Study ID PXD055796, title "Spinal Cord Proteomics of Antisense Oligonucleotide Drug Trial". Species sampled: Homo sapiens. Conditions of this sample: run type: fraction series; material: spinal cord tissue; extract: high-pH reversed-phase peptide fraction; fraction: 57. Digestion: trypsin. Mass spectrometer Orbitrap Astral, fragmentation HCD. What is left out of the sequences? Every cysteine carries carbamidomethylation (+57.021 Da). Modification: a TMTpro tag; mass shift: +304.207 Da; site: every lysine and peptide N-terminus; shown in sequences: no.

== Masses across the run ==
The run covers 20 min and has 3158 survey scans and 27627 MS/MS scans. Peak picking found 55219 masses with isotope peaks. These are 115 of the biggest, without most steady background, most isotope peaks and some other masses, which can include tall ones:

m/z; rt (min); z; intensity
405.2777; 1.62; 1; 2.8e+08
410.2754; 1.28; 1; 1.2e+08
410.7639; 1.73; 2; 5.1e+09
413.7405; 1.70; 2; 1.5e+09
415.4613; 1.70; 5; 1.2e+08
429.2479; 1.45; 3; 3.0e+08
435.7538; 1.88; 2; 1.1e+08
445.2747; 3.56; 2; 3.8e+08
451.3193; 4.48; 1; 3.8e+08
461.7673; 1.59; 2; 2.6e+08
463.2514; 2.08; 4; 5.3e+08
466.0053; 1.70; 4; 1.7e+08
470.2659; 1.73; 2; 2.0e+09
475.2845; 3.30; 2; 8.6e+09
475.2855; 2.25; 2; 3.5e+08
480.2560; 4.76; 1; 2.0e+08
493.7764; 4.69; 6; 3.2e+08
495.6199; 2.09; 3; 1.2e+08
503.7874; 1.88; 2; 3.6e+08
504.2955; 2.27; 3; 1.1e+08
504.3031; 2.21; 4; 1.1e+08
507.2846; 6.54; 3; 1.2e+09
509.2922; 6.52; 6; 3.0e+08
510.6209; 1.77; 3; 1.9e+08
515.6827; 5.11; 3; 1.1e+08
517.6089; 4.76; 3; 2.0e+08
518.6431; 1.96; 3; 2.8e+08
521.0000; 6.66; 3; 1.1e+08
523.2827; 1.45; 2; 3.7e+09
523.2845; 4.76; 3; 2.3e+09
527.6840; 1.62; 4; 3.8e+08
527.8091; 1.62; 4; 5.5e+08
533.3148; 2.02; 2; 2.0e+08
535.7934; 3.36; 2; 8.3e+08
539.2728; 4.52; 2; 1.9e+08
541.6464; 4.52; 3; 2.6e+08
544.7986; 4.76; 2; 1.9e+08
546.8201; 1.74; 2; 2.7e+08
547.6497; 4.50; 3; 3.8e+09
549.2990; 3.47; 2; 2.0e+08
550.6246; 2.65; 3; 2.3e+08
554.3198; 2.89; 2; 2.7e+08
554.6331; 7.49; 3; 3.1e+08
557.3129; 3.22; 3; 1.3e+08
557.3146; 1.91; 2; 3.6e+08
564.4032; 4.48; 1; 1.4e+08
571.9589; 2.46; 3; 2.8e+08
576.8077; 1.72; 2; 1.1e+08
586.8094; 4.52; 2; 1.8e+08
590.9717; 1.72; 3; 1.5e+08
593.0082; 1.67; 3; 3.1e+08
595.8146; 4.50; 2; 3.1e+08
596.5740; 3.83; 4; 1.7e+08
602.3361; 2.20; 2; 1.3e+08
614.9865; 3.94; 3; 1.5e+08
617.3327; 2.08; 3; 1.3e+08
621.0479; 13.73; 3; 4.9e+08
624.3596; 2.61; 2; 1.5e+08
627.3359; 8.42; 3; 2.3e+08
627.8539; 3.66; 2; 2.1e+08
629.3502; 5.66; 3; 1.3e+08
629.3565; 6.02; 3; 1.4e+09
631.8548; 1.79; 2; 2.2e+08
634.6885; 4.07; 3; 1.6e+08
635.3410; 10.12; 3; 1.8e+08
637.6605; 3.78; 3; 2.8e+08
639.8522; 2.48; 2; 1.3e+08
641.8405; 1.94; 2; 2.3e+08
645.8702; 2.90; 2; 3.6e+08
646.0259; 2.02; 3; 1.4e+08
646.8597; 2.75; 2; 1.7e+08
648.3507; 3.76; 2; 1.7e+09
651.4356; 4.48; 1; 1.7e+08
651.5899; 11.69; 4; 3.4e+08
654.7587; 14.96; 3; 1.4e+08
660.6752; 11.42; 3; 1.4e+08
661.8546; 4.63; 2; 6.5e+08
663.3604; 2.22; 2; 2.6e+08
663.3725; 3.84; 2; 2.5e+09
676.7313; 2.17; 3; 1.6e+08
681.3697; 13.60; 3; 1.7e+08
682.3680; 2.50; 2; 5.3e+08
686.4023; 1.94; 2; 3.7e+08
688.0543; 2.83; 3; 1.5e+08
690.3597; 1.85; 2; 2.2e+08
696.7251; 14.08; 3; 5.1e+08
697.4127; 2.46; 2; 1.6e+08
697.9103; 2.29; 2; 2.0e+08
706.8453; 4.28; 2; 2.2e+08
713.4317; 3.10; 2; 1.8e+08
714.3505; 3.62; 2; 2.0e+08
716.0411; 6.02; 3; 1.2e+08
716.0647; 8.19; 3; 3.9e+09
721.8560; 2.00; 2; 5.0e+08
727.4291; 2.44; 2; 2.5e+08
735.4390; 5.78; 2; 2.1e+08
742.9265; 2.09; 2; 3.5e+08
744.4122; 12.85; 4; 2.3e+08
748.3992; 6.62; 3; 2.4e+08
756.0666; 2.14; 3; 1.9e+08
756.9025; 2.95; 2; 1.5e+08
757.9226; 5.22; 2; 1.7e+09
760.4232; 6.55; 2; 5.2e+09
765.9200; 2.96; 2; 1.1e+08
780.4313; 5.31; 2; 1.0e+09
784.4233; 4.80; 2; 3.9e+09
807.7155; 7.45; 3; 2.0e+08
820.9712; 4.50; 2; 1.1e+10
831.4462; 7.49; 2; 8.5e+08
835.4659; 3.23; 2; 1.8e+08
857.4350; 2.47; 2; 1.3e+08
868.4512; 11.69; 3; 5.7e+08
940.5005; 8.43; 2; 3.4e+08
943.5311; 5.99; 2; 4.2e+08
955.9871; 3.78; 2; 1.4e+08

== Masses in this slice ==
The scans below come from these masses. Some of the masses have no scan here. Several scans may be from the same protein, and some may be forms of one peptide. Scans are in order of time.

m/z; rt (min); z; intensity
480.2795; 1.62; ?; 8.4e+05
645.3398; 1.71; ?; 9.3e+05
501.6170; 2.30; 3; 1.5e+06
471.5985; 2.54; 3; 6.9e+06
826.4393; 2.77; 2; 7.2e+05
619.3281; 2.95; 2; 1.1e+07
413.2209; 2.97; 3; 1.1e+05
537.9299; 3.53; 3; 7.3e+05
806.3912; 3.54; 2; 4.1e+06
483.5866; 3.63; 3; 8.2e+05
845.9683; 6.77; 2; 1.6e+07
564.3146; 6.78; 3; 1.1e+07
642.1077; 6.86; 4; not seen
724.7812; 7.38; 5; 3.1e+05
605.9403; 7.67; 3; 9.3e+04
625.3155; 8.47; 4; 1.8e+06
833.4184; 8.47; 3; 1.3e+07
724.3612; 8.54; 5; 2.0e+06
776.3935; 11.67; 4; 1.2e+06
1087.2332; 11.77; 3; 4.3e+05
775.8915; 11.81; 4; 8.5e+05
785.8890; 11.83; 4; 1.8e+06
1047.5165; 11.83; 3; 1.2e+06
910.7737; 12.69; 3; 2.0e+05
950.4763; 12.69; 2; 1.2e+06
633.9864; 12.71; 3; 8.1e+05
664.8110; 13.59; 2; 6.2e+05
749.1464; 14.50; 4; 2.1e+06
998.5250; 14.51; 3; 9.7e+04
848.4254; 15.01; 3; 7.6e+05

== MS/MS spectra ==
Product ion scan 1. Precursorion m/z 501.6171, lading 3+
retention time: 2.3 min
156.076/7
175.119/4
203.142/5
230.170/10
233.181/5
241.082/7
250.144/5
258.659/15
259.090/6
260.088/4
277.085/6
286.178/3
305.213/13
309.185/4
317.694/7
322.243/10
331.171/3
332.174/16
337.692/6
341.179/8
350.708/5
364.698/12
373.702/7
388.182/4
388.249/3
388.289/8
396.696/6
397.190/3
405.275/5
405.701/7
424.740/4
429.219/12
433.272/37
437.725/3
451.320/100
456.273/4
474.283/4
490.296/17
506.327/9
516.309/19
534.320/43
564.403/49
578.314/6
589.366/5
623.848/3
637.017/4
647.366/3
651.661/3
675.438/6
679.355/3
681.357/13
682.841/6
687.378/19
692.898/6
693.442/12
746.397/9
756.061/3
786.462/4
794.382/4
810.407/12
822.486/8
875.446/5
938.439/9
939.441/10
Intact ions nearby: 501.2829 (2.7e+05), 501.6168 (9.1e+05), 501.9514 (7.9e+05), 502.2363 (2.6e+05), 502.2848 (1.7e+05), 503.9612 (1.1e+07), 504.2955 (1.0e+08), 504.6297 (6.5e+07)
Top candidate: QTM(ox)EELK
Confidence: almost certain, 99%
Could also be: -
From: Hepatocyte growth factor-regulated tyrosine kinase substrate (HGS, O14964)
Annotation: 451.32 is y1, 564.40 is y2, 693.44 is y3, 822.49 is y4, 433.27 is b1, 534.32 is b2, 681.36 is b3, 939.44 is b5, 675.44 is y3-H2O, 516.31 is b2-H2O, 746.40 is b4-CH4SO, 875.45 is b5-CH4SO, 405.28 is a1, 506.33 is a2, 241.08 is internal-EE-H2O, 259.09 is internal-EE, 277.09 is internal-M(ox)E, 305.21 is intact tag

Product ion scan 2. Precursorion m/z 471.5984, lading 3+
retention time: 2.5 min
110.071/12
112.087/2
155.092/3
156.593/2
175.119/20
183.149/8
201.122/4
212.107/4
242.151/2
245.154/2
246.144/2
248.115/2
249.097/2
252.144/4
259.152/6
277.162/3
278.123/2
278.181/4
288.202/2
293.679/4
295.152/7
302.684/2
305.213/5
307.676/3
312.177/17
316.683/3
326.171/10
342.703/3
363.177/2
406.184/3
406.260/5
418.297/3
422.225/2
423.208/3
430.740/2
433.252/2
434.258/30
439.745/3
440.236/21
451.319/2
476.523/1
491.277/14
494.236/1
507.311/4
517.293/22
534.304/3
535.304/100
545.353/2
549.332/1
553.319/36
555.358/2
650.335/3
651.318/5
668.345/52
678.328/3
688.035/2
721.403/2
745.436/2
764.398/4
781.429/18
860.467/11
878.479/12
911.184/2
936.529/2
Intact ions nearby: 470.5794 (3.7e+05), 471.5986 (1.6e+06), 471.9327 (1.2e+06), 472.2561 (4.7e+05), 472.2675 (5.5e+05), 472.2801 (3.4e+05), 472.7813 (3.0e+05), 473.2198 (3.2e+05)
Top candidate: ETPLDLQHR
Confidence: almost certain, 99%
Could also be: -
From: Chitobiosyldiphosphodolichol beta-mannosyltransferase (ALG1, Q9BT22)
Annotation: 175.12 is y1, 312.18 is y2, 156.59 is y2++, 440.24 is y3, 553.32 is y4, 277.16 is y4++, 668.35 is y5, 781.43 is y6, 878.48 is y7, 439.75 is y7++, 434.26 is b1, 535.30 is b2, 745.44 is b4, 860.47 is b5, 295.15 is y2-NH3, 422.23 is y3-H2O, 423.21 is y3-NH3, 212.11 is y3-NH3++, 650.34 is y5-H2O, 651.32 is y5-NH3, 764.40 is y6-NH3, 430.74 is y7-H2O++, 517.29 is b2-H2O, 406.26 is a1, 507.31 is a2, 242.15 is internal-LQ, 326.17 is internal-PLD, 494.24 is internal-DLQH, 110.07 is immonium H, 112.09 is immonium R-NH3, 305.21 is intact tag

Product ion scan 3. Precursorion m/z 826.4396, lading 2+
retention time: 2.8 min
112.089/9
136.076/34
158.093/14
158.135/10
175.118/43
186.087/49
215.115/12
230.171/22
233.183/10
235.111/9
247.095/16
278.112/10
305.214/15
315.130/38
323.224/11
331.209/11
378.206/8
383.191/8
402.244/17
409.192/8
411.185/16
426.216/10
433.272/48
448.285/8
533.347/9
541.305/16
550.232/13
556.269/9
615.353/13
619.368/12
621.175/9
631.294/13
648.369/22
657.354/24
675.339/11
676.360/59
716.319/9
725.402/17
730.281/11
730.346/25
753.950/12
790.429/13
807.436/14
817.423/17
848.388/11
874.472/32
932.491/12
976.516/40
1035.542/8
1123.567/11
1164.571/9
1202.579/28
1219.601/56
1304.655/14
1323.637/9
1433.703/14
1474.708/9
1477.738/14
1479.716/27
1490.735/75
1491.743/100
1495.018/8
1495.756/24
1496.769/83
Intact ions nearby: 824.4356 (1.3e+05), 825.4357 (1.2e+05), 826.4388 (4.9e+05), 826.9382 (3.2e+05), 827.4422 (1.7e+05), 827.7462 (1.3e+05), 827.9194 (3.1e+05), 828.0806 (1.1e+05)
Top candidate: QGGEPTYNVAVGR
Confidence: almost certain, 99%
Could also be: -
From: Profilin-2 (PFN2, P35080)
Annotation: 175.12 is y1, 331.21 is y3, 402.24 is y4, 615.35 is y6, 976.52 is y9, 1219.60 is y12, 433.27 is b1, 676.36 is b4, 1477.74 is b12, 158.09 is y1-NH3, 215.12 is y2-NH3, 1202.58 is y12-NH3, 1304.66 is b10-NH3, 817.42 is p-H2O++, 136.08 is immonium Y, 305.21 is intact tag

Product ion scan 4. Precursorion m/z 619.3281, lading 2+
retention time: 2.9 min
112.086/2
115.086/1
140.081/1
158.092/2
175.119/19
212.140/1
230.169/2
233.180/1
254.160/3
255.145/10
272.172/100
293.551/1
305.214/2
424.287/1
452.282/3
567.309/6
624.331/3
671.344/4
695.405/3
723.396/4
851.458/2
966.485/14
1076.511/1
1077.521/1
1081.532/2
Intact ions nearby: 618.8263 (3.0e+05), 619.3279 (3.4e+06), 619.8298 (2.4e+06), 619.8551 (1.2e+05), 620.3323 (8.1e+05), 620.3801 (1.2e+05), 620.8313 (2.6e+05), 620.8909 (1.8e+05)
Top candidate: FDGVQDPR
Confidence: almost certain, 99%
Could also be: -
From: Membrane-associated progesterone receptor component 1 (PGRMC1, O00264)
Annotation: 175.12 is y1, 272.17 is y2, 671.34 is y6, 452.28 is b1, 567.31 is b2, 624.33 is b3, 723.40 is b4, 851.46 is b5, 966.49 is b6, 158.09 is y1-NH3, 254.16 is y2-H2O, 255.15 is y2-NH3, 424.29 is a1, 695.41 is a4, 112.09 is immonium R-NH3, 305.21 is intact tag

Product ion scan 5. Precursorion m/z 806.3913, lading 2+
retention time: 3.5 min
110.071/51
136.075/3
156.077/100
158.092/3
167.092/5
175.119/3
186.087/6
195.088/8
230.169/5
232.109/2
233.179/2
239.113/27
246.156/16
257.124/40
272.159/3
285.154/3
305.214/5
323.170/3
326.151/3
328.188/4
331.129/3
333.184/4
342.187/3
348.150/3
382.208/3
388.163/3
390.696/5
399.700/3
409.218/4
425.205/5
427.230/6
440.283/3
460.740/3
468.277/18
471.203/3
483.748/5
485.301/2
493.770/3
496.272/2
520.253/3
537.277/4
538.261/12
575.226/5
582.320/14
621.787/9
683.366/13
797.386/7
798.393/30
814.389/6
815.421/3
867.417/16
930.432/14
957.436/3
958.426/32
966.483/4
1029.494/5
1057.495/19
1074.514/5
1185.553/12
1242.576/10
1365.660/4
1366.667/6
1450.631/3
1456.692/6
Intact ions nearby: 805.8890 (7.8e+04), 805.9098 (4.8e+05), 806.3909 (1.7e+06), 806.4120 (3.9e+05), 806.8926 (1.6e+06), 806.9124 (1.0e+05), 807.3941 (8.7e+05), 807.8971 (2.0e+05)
Top candidate: YNTDCVQGLTH
Confidence: almost certain, 99%
Could also be: -
From: Sodium/potassium-transporting ATPase subunit alpha-3 (ATP1A3, P13637)
Annotation: 156.08 is y1, 257.12 is y2, 427.23 is y4, 814.39 is y7, 468.28 is b1, 582.32 is b2, 683.37 is b3, 798.39 is b4, 958.43 is b5, 1057.50 is b6, 1185.55 is b7, 1242.58 is b8, 1456.69 is b10, 239.11 is y2-H2O, 409.22 is y4-H2O, 537.28 is y5-H2O, 538.26 is y5-NH3, 440.28 is a1, 930.43 is a5, 1029.49 is a6, 797.39 is p-H2O++, 158.09 is internal-QG-CO, 186.09 is internal-QG, 272.16 is internal-GLT, 285.15 is internal-VQG, 388.16 is internal-CVQ, 110.07 is immonium H, 136.08 is immonium Y, 305.21 is intact tag

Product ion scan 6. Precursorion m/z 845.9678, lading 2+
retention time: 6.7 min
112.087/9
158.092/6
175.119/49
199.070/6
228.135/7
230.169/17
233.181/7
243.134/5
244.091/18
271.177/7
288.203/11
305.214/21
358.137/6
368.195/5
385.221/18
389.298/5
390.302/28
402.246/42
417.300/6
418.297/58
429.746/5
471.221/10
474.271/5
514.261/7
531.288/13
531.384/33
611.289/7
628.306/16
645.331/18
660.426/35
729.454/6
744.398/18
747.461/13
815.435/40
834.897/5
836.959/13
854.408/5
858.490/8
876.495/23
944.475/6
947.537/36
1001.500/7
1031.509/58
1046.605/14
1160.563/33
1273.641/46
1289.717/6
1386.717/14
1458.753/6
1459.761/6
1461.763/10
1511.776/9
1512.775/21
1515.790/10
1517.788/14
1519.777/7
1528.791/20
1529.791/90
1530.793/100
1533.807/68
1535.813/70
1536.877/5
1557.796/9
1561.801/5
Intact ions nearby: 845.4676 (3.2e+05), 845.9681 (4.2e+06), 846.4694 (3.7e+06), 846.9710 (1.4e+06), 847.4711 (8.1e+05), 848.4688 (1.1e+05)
Top candidate: LLESEAVNENLR
Confidence: almost certain, 99%
Could also be: -
From: Kinesin-like protein KIF21A (KIF21A, Q7Z4S6)
Annotation: 175.12 is y1, 288.20 is y2, 402.25 is y3, 531.29 is y4, 645.33 is y5, 744.40 is y6, 815.44 is y7, 944.48 is y8, 1031.51 is y9, 1160.56 is y10, 1273.64 is y11, 418.30 is b1, 531.38 is b2, 660.43 is b3, 747.46 is b4, 876.50 is b5, 947.54 is b6, 1046.61 is b7, 158.09 is y1-NH3, 271.18 is y2-NH3, 385.22 is y3-NH3, 514.26 is y4-NH3, 628.31 is y5-NH3, 729.45 is b4-H2O, 858.49 is b5-H2O, 1386.72 is b10-NH3, 390.30 is a1, 836.96 is p-H2O++, 228.14 is internal-NL, 243.13 is internal-LE, 244.09 is internal-NE, 358.14 is internal-NEN, 471.22 is internal-NENL, 112.09 is immonium R-NH3, 305.21 is intact tag

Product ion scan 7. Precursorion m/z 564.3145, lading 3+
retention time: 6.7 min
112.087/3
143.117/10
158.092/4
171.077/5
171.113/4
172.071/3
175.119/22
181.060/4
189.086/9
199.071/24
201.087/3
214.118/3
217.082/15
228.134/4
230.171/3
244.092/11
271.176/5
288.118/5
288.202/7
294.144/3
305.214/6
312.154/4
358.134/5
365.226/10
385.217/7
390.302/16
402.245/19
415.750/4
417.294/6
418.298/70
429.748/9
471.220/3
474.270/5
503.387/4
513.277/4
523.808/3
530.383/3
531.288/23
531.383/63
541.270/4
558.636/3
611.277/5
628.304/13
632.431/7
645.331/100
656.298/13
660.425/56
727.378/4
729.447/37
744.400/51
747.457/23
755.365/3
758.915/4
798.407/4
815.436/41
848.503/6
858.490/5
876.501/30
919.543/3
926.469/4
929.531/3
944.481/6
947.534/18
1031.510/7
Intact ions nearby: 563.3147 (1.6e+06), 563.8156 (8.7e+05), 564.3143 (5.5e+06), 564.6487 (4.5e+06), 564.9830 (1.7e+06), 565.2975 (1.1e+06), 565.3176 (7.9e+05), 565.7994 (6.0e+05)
The same neutral mass as scan 6, in a different charge state and at about the same time. The peaks in common include that scan's y2, y3, y4, y5, y6, y7, y8 and y9.
Top candidate: LLESEAVNENLR
Confidence: almost certain, 99%
Could also be: -
From: Kinesin-like protein KIF21A (KIF21A, Q7Z4S6)
Annotation: 175.12 is y1, 288.20 is y2, 402.25 is y3, 531.29 is y4, 645.33 is y5, 744.40 is y6, 815.44 is y7, 944.48 is y8, 1031.51 is y9, 418.30 is b1, 531.38 is b2, 660.43 is b3, 747.46 is b4, 876.50 is b5, 947.53 is b6, 158.09 is y1-NH3, 271.18 is y2-NH3, 385.22 is y3-NH3, 513.28 is y4-H2O, 628.30 is y5-NH3, 727.38 is y6-NH3, 798.41 is y7-NH3, 926.47 is y8-H2O, 729.45 is b4-H2O, 858.49 is b5-H2O, 929.53 is b6-H2O, 390.30 is a1, 503.39 is a2, 632.43 is a3, 848.50 is a5, 919.54 is a6, 558.64 is p-NH3+++, 143.12 is internal-AV-CO, 171.11 is internal-AV, 189.09 is internal-ES-CO, 199.07 is internal-ES-H2O, 201.09 is internal-EA, 214.12 is internal-VN, 217.08 is internal-ES, 228.13 is internal-NL, 244.09 is internal-NE, 288.12 is internal-SEA, 358.13 is internal-NEN, 471.22 is internal-NENL, 112.09 is immonium R-NH3, 305.21 is intact tag

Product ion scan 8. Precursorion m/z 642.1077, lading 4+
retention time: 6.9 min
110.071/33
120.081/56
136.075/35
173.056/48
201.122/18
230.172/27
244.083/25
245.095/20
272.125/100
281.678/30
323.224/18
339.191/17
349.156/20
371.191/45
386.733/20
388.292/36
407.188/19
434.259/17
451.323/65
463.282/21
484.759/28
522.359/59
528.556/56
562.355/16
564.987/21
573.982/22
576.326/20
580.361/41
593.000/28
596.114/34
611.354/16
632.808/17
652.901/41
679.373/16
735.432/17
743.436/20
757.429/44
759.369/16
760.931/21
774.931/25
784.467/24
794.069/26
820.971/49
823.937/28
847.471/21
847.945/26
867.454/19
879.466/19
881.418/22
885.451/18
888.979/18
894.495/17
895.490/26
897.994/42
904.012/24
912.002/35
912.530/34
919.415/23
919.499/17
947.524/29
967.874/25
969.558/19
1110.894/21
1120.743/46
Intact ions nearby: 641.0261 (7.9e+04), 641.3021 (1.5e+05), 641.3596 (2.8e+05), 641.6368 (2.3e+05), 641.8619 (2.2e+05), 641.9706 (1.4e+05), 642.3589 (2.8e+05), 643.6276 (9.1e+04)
Top candidate: EAATLEVERPLPM(ox)EVEK
Confidence: highly likely, 90%
Could also be: -
From: Hepatoma-derived growth factor (HDGF, P51858)
Annotation: 451.32 is y1, 580.36 is y2, 434.26 is b1, 576.33 is b3, 919.50 is b6, 757.43 is b11++, 879.47 is b13++, 562.36 is y2-H2O, 281.68 is y2-H2O++

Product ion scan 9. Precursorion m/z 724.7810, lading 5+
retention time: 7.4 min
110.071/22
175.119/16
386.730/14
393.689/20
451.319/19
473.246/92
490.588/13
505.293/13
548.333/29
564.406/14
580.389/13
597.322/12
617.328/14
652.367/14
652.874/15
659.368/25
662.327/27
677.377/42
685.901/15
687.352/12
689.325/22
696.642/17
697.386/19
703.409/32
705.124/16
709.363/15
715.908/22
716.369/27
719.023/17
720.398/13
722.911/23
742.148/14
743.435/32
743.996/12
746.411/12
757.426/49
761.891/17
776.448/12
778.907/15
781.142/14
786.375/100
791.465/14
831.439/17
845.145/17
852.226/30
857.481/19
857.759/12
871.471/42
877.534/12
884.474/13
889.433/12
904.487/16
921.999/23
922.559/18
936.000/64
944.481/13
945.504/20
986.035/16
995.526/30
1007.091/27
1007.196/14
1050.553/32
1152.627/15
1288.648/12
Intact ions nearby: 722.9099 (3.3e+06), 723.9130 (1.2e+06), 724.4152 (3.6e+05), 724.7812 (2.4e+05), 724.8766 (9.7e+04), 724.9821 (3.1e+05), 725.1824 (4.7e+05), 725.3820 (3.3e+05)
Top candidate: EAATLEVERPLPMEVEKN(deam)STPSEPGSGR
Confidence: more likely than not, 65%
Could also be: -
From: Hepatoma-derived growth factor (HDGF, P51858), if the peptide is right
Annotation: 175.12 is y1, 473.25 is y5, 689.33 is y7, 786.38 is y8, 393.69 is y8++, 505.29 is b2, 677.38 is b4, 652.37 is b9++, 757.43 is b11++, 871.47 is b13++, 936.00 is b14++, 945.50 is b20+++, 659.37 is b4-H2O, 548.33 is a3, 776.45 is internal-VEKN(deam), 652.87 is b9++ 13C

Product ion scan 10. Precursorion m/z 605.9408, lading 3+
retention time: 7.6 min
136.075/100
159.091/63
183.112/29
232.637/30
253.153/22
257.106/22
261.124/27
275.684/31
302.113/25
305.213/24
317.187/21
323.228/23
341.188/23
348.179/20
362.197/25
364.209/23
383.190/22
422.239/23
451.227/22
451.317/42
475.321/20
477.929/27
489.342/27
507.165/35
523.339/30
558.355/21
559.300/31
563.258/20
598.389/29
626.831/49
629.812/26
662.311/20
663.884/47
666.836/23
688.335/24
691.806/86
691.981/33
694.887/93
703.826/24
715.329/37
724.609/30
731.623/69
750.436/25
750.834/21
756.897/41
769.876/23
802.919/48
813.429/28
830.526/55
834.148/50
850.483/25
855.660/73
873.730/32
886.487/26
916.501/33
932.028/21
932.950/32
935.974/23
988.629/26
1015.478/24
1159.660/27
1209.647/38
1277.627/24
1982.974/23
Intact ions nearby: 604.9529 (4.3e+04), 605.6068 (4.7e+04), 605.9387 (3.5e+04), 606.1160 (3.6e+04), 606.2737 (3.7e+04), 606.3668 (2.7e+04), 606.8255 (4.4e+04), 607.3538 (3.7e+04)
Top candidate: no peptide assigned

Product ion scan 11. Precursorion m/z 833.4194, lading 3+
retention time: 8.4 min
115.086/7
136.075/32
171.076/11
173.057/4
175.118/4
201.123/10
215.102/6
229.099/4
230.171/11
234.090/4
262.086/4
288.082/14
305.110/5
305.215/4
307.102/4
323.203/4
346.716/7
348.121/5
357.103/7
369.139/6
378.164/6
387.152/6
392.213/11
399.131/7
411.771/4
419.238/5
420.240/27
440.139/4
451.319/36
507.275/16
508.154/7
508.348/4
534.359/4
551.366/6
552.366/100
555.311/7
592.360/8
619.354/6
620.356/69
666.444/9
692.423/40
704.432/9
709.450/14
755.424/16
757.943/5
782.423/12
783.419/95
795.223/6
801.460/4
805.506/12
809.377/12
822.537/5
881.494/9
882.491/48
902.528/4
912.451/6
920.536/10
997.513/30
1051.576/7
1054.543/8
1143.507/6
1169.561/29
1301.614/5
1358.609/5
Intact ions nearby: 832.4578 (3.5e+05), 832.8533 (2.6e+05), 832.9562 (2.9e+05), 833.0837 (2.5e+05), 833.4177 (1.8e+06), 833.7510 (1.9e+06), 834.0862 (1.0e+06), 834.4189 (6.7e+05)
Top candidate: DSLYVDGDCTMDIRTK isolated at M+1
Confidence: highly likely, 90%
Could also be: -
From: Profilin-2 (PFN2, P35080)
Annotation: 451.32 is y1, 552.37 is y2, 420.24 is b1, 507.28 is b2, 620.36 is b3, 783.42 is b4, 882.49 is b5, 997.51 is b6, 1054.54 is b7, 1169.56 is b8, 534.36 is y2-H2O, 592.36 is a3, 755.42 is a4, 173.06 is internal-DG, 201.12 is internal-SL, 215.10 is internal-VD, 234.09 is internal-CT-CO, 262.09 is internal-CT, 288.08 is internal-DGD, 348.12 is internal-TMD, 378.16 is internal-YVD, 387.15 is internal-VDGD, 508.15 is internal-DCTM, 136.08 is immonium Y, 305.22 is intact tag

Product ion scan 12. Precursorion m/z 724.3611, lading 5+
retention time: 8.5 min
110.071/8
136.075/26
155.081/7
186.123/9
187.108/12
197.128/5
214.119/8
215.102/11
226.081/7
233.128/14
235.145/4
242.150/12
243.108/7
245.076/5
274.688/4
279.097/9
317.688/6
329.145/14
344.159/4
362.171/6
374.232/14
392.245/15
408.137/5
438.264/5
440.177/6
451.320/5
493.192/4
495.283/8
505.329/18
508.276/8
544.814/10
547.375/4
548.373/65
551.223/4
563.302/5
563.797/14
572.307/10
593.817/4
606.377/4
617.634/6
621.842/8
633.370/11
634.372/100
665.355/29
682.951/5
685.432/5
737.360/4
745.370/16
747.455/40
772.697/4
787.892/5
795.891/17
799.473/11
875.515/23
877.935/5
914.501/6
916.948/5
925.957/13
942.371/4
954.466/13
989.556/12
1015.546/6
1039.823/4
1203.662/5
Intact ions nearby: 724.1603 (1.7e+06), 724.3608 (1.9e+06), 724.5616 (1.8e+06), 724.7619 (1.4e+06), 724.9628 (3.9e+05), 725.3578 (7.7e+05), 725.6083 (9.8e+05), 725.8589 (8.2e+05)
Top candidate: ETVWHTNDNATSCDVVEDTGYRTLPK isolated at M+1
Confidence: less likely, 10%
Could also be: ETVWHTN(deam)DNATSCDVVEDTGYRTLPK - less likely, 10%; ETVWHTNDN(deam)ATSCDVVEDTGYRTLPK - less likely, 5%
The 1 Da shift has two readings: isotope or deamidation.
From: Cytosolic carboxypeptidase 1 (AGTPBP1, Q9UPW5), if the peptide is right
Annotation, assuming the first: 451.32 is y1, 548.37 is y2, 274.69 is y2++, 634.37 is b3, 606.38 is a3, 110.07 is immonium H, 136.08 is immonium Y

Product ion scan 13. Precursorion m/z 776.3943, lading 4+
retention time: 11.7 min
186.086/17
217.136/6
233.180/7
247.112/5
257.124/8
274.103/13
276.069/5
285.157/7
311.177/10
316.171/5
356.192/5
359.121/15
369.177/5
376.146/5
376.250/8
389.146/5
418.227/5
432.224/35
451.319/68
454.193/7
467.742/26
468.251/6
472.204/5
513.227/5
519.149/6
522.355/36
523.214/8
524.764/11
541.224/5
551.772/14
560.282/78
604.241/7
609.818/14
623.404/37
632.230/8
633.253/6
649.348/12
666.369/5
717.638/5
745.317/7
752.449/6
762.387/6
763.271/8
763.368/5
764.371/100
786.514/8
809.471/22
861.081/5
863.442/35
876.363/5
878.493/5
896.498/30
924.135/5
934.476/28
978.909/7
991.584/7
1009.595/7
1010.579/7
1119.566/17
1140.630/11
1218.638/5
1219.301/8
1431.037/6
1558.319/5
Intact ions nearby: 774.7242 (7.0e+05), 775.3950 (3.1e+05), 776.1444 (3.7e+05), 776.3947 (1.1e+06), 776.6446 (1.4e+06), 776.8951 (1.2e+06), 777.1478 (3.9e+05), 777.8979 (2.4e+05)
Top candidate: AEGSDVANAVLDGADCIMLSGETAK
Confidence: almost certain, 99%
Could also be: -
From: Pyruvate kinase PKM (PKM, P14618)
Annotation: 451.32 is y1, 522.36 is y2, 623.40 is y3, 752.45 is y4, 809.47 is y5, 896.50 is y6, 1009.60 is y7, 1140.63 is y8, 376.25 is b1, 649.35 is b4, 764.37 is b5, 863.44 is b6, 934.48 is b7, 1119.57 is b9, 1218.64 is b10, 878.49 is y6-H2O, 991.58 is y7-H2O, 186.09 is internal-AN, 257.12 is internal-ANA, 274.10 is internal-EGS, 285.16 is internal-VAN, 356.19 is internal-VANA, 359.12 is internal-DGAD, 389.15 is internal-DCI

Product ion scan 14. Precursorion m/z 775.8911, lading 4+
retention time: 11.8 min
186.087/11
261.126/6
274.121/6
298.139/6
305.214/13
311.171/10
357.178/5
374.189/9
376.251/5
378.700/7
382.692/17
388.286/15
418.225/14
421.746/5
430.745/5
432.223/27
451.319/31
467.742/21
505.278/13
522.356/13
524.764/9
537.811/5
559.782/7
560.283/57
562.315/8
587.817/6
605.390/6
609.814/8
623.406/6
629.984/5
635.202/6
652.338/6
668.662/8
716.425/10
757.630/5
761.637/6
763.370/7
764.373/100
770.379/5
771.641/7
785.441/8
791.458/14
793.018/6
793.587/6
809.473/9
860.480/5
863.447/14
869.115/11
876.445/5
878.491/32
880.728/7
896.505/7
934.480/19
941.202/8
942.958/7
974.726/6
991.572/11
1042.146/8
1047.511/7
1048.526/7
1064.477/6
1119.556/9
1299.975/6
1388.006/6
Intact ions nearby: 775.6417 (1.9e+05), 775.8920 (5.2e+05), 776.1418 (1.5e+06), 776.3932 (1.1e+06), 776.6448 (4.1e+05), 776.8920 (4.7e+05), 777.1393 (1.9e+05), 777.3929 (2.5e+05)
Top candidate: no reliable match

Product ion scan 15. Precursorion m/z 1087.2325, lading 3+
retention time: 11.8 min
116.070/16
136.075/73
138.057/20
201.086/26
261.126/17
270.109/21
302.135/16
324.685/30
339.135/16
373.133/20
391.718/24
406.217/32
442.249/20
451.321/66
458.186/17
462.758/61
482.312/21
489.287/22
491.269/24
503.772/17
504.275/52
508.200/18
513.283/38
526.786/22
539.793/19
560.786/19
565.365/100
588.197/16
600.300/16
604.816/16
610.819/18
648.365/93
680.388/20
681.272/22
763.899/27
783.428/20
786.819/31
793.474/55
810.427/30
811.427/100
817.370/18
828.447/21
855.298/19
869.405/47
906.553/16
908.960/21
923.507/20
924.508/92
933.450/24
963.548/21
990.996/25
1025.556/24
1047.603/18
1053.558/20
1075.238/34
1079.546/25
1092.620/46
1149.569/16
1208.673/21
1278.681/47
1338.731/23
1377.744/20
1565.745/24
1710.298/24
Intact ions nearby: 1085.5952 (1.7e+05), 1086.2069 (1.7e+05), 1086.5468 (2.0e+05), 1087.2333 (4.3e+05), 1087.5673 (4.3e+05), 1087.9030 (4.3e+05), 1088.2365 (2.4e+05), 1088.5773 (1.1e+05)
Top candidate: TGNAYLTAELSTPDGSVADGEILDNK
Confidence: almost certain, 99%
Could also be: -
From: Tripartite motif-containing protein 2 (TRIM2, Q9C040)
Annotation: 451.32 is y1, 565.37 is y2, 680.39 is y3, 793.47 is y4, 906.55 is y5, 1092.62 is y7, 1278.68 is y9, 1377.74 is y10, 648.37 is b4, 811.43 is b5, 924.51 is b6, 1025.56 is b7, 1338.73 is b10, 908.96 is y15-H2O++, 783.43 is a5, 201.09 is internal-AE, 270.11 is internal-PDG, 302.14 is internal-TAE, 373.13 is internal-ADGE, 136.08 is immonium Y

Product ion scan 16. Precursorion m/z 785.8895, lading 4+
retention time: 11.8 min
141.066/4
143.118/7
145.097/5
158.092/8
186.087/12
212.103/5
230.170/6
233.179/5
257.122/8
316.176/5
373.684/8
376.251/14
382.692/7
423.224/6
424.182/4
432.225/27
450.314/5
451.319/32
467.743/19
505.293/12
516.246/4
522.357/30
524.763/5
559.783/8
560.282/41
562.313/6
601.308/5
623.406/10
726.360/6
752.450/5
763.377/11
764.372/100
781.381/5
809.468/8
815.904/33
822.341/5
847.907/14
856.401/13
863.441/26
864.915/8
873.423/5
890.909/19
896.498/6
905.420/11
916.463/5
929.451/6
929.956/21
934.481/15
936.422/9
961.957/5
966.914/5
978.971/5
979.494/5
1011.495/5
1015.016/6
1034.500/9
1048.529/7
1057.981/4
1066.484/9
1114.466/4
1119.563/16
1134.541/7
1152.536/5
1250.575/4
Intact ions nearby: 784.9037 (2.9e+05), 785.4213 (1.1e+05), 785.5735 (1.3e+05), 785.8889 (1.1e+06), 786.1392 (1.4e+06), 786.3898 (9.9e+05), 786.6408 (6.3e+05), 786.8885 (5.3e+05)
Relative to scan 13, the neutral mass is about 37.98 Da heavier. Recurring here: scan 13's b7, b9, y1, y2, y3, y4, y5 and y6.
Top candidate: AEGSDVANAVLDGADCIM(ox)LSGETAK and a sodium ion in place of a proton (+21.982 Da), position not fixed by the fragments
Confidence: highly likely, 90%
Could also be: -
From: Pyruvate kinase PKM (PKM, P14618)
Annotation: 451.32 is y1, 522.36 is y2, 623.41 is y3, 752.45 is y4, 809.47 is y5, 896.50 is y6, 847.91 is y13++, 905.42 is y14++, 961.96 is y15++, 1011.50 is y16++, 376.25 is b1, 505.29 is b2, 562.31 is b3, 764.37 is b5, 863.44 is b6, 934.48 is b7, 1048.53 is b8, 1119.56 is b9, 815.90 is y13-CH4SO++, 873.42 is y14-CH4SO++, 929.96 is y15-CH4SO++, 979.49 is y16-CH4SO++, 916.46 is b7-H2O, 781.38 is p-H2O++++, 158.09 is internal-AN-CO, 186.09 is internal-AN, 257.12 is internal-ANA

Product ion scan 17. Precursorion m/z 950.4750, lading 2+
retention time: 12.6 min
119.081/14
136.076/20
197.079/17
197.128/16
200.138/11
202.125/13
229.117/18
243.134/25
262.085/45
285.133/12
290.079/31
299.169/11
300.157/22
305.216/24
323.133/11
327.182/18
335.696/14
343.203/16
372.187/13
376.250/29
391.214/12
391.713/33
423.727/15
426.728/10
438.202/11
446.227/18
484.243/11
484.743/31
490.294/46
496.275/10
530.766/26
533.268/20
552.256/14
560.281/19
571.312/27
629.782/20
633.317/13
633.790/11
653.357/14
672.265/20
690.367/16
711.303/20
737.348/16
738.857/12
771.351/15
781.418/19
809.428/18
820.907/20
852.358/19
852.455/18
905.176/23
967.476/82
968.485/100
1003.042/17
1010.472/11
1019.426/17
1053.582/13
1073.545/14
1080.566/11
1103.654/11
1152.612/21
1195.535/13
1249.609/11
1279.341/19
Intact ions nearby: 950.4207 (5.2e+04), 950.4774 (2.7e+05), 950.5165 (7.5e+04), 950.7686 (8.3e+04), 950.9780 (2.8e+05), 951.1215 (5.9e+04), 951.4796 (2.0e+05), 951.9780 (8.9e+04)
Top candidate: ANYQADLANITCEI
Confidence: almost certain, 99%
Could also be: -
From: Kinesin-like protein KIF21A (KIF21A, Q7Z4S6)
Annotation: 376.25 is b1, 490.29 is b2, 653.36 is b3, 781.42 is b4, 852.46 is b5, 967.48 is b6, 1080.57 is b7, 243.13 is y2-H2O, 299.17 is internal-LAN, 300.16 is internal-ADL, 136.08 is immonium Y, 305.22 is intact tag, 968.49 is b6 13C

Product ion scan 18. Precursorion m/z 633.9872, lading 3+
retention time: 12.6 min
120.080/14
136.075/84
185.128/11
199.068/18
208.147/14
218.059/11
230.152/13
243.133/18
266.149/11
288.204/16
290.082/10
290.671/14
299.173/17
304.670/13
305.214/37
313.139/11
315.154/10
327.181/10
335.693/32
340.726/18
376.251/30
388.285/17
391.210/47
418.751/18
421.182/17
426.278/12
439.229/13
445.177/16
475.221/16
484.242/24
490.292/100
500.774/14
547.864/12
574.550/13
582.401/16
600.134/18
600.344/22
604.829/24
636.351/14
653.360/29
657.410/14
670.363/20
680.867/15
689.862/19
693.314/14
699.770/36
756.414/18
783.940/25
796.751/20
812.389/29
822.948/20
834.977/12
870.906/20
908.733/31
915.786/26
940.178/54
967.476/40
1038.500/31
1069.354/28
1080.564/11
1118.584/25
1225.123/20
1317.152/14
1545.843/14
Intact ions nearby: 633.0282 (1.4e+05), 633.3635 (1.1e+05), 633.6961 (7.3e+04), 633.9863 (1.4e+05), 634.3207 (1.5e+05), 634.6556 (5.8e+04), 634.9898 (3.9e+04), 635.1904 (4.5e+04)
The same neutral mass as scan 17, in a different charge state and at about the same time. The peaks in common include that scan's b1, b2, b3, b6 and b7.
Top candidate: ANYQADLANITCEI
Confidence: highly likely, 85%
Could also be: -
From: Kinesin-like protein KIF21A (KIF21A, Q7Z4S6)
Annotation: 421.18 is y3, 376.25 is b1, 490.29 is b2, 653.36 is b3, 967.48 is b6, 1080.56 is b7, 243.13 is y2-H2O, 299.17 is internal-LAN, 136.08 is immonium Y, 305.21 is intact tag

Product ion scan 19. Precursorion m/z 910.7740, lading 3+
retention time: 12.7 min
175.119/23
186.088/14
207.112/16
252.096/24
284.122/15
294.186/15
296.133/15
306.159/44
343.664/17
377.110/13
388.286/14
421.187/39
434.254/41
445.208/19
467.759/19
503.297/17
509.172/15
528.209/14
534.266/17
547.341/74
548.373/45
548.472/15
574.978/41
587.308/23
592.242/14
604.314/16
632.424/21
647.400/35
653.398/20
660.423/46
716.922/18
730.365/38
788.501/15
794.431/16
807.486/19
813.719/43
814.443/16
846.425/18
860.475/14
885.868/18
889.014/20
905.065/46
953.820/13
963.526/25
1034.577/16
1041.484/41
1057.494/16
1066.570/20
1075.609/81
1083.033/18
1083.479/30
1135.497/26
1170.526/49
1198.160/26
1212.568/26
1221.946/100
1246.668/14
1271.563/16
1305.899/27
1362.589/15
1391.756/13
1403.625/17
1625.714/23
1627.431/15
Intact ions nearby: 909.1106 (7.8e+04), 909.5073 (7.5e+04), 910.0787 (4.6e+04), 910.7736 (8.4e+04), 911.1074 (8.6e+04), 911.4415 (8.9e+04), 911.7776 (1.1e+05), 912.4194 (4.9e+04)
Top candidate: ELLQNADDANATECSFLIDMR
Confidence: almost certain, 99%
Could also be: -
From: Sacsin (SACS, Q9NZJ4)
Annotation: 175.12 is y1, 306.16 is y2, 421.19 is y3, 534.27 is y4, 794.43 is y6, 1041.48 is y8, 1170.53 is y9, 1271.56 is y10, 434.25 is b1, 547.34 is b2, 660.42 is b3, 1083.48 is y19-H2O++, 632.42 is a3, 377.11 is internal-ECS

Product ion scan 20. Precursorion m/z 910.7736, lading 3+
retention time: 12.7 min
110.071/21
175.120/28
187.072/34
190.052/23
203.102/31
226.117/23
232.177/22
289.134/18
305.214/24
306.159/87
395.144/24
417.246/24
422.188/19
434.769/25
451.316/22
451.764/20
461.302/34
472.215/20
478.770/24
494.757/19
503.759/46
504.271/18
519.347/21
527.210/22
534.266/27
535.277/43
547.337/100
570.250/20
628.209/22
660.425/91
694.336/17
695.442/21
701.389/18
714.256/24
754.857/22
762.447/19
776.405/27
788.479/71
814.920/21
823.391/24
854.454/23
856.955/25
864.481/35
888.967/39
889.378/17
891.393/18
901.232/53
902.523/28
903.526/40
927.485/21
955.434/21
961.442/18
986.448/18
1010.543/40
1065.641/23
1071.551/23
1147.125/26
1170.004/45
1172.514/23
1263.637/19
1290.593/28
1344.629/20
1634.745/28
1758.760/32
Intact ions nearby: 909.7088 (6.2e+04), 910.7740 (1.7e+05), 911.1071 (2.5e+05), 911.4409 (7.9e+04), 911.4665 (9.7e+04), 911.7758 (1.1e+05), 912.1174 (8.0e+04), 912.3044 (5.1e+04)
The same precursor as scan 19 and at about the same time. The peaks in common include scan 19's b2, b3, y1, y2 and y4.
Top candidate: ELLQNADDANATECSFLIDMR
Confidence: highly likely, 90%
Could also be: -
From: Sacsin (SACS, Q9NZJ4)
Annotation: 175.12 is y1, 306.16 is y2, 534.27 is y4, 547.34 is b2, 660.43 is b3, 788.48 is b4, 902.52 is b5, 289.13 is y2-NH3, 776.41 is y6-H2O, 1071.55 is b7-NH3, 519.35 is a2, 305.21 is intact tag

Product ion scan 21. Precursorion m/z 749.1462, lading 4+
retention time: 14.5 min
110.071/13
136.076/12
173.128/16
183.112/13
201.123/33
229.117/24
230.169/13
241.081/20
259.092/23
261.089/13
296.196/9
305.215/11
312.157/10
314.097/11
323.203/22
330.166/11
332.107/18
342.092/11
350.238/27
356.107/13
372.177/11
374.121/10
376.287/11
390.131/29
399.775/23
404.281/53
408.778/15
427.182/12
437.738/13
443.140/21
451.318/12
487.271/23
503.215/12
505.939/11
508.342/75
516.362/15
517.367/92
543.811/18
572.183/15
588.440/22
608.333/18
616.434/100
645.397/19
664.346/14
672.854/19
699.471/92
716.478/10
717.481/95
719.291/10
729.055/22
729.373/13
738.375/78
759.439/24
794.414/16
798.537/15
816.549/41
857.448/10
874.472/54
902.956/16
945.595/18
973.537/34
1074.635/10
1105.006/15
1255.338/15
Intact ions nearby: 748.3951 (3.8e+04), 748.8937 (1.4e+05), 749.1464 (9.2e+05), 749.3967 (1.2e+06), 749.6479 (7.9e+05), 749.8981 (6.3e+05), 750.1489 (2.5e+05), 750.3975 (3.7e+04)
Top candidate: VLVTVEEDDTIMEELVDNHGK
Confidence: almost certain, 99%
Could also be: -
From: N-acetylneuraminate-9-phosphate synthase (NANS, Q9NR45)
Annotation: 451.32 is y1, 508.34 is y2, 645.40 is y3, 323.20 is y3++, 759.44 is y4, 874.47 is y5, 437.74 is y5++, 973.54 is y6, 487.27 is y6++, 543.81 is y7++, 608.33 is y8++, 672.85 is y9++, 738.38 is y10++, 902.96 is y13++, 404.28 is b1, 517.37 is b2, 616.43 is b3, 717.48 is b4, 816.55 is b5, 945.60 is b6, 1074.64 is b7, 857.45 is y5-NH3, 664.35 is y9-NH3++, 729.37 is y10-H2O++, 699.47 is b4-H2O, 798.54 is b5-H2O, 376.29 is a1, 588.44 is a3, 173.13 is internal-VT-CO, 183.11 is internal-VT-H2O, 201.12 is internal-VT, 229.12 is internal-VE, 241.08 is internal-EE-H2O, 259.09 is internal-EE, 261.09 is internal-ME, 314.10 is internal-DDT-H2O, 330.17 is internal-TVE, 332.11 is internal-DDT, 356.11 is internal-EED-H2O, 372.18 is internal-EEL, 374.12 is internal-EED, 390.13 is internal-MEE, 503.22 is internal-IMEE, 110.07 is immonium H, 305.22 is intact tag

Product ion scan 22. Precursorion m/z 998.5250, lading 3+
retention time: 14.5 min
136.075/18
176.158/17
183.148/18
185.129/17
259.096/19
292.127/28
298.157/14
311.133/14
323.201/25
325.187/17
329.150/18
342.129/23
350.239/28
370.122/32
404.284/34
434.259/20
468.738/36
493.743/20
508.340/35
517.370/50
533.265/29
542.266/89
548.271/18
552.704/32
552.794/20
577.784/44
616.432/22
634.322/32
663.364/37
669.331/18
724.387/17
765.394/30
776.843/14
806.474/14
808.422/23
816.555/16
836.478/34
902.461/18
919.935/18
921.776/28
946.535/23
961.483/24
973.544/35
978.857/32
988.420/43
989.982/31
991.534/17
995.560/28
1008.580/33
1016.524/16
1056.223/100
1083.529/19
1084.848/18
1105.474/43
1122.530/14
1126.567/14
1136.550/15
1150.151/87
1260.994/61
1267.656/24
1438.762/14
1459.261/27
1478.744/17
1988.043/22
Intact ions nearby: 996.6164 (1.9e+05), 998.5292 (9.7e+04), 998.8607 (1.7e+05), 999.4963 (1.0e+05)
Same neutral mass as scan 21, at another charge and at about the same time. Shared peaks include that scan's b1, b2, b3, b5, y2, y3++ and y6.
Top candidate: VLVTVEEDDTIMEELVDNHGK
Confidence: highly likely, 90%
Could also be: -
From: N-acetylneuraminate-9-phosphate synthase (NANS, Q9NR45)
Annotation: 508.34 is y2, 323.20 is y3++, 973.54 is y6, 404.28 is b1, 517.37 is b2, 616.43 is b3, 816.56 is b5

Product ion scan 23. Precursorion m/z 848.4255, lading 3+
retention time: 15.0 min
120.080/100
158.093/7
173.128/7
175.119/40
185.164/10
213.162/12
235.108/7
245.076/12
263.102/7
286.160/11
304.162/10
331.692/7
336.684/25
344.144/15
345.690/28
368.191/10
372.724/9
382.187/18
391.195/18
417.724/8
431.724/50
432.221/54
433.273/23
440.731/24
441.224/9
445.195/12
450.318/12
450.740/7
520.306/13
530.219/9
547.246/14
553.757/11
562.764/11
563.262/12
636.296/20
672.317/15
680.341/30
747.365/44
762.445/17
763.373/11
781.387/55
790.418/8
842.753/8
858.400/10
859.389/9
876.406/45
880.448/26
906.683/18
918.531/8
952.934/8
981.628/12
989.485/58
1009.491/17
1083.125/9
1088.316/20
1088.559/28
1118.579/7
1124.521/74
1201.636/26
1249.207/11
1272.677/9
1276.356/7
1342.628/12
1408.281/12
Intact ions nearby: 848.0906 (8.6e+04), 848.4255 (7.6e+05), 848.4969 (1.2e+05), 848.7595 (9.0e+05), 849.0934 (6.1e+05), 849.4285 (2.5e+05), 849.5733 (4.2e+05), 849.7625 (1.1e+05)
Top candidate: QSCTVEDFALVLESIDQER
Confidence: almost certain, 99%
Could also be: -
From: Sacsin (SACS, Q9NZJ4)
Annotation: 175.12 is y1, 304.16 is y2, 432.22 is y3, 547.25 is y4, 747.37 is y6, 876.41 is y7, 989.49 is y8, 1088.56 is y9, 1201.64 is y10, 1272.68 is y11, 433.27 is b1, 520.31 is b2, 680.34 is b3, 781.39 is b4, 880.45 is b5, 1009.49 is b6, 1124.52 is b7, 1342.63 is b9, 158.09 is y1-NH3, 530.22 is y4-NH3, 858.40 is y7-H2O, 859.39 is y7-NH3, 763.37 is b4-H2O, 842.75 is p-NH3+++, 185.16 is internal-LV-CO, 213.16 is internal-LV, 235.11 is internal-DF-CO, 245.08 is internal-ED, 263.10 is internal-DF, 344.14 is internal-VED, 445.20 is internal-TVED, 120.08 is immonium F

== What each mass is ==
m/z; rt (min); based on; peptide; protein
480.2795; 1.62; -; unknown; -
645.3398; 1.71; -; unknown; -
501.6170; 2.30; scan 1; QTM(ox)EELK; HGS
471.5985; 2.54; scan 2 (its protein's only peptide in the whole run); ETPLDLQHR; ALG1 (rests on one peptide)
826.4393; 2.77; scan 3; QGGEPTYNVAVGR; PFN2
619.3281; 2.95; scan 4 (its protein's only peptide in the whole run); FDGVQDPR; PGRMC1 (rests on one peptide)
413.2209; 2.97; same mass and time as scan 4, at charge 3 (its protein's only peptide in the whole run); FDGVQDPR; PGRMC1 (rests on one peptide)
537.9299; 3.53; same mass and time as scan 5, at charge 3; YNTDCVQGLTH; ATP1A3
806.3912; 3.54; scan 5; YNTDCVQGLTH; ATP1A3
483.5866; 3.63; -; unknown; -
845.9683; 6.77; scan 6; LLESEAVNENLR; KIF21A
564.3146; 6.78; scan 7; LLESEAVNENLR; KIF21A
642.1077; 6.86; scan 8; EAATLEVERPLPM(ox)EVEK; HDGF
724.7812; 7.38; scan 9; EAATLEVERPLPMEVEKN(deam)STPSEPGSGR (uncertain); HDGF, if the peptide is right
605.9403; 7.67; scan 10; unknown; -
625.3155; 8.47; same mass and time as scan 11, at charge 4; DSLYVDGDCTMDIRTK isolated at M+1; PFN2
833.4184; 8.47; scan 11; DSLYVDGDCTMDIRTK isolated at M+1; PFN2
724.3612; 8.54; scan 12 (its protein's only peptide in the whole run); ETVWHTNDNATSCDVVEDTGYRTLPK isolated at M+1 (only a guess); AGTPBP1, if the peptide is right (rests on one peptide)
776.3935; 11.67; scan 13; AEGSDVANAVLDGADCIMLSGETAK; PKM
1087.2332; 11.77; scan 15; TGNAYLTAELSTPDGSVADGEILDNK; TRIM2
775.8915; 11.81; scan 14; unknown; -
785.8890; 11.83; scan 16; AEGSDVANAVLDGADCIM(ox)LSGETAK + a sodium ion in place of a proton (+21.982 Da) (site open); PKM
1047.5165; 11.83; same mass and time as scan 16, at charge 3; AEGSDVANAVLDGADCIM(ox)LSGETAK with a sodium ion in place of a proton (+21.982 Da) (unlocalised); PKM
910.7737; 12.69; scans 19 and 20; ELLQNADDANATECSFLIDMR; SACS
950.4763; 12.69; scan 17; ANYQADLANITCEI; KIF21A
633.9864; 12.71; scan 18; ANYQADLANITCEI; KIF21A
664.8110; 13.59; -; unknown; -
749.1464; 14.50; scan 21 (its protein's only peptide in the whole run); VLVTVEEDDTIMEELVDNHGK; NANS (rests on one peptide)
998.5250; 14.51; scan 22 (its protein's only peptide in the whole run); VLVTVEEDDTIMEELVDNHGK; NANS (rests on one peptide)
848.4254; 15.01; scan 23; QSCTVEDFALVLESIDQER; SACS

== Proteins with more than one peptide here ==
- Scans 3 and 11: 2 peptides of Profilin-2 (PFN2, P35080). These scans cover residues 76-91 and 93-105 of its 140 residues.
- Scans 6, 7, 17 and 18: 2 peptides of Kinesin-like protein KIF21A (KIF21A, Q7Z4S6). These scans cover residues 493-504 and 641-654 of its 1674 residues.
- Scans 19, 20 and 23: 2 peptides of Sacsin (SACS, Q9NZJ4). These scans cover residues 1480-1500 and 2393-2411 of its 4579 residues.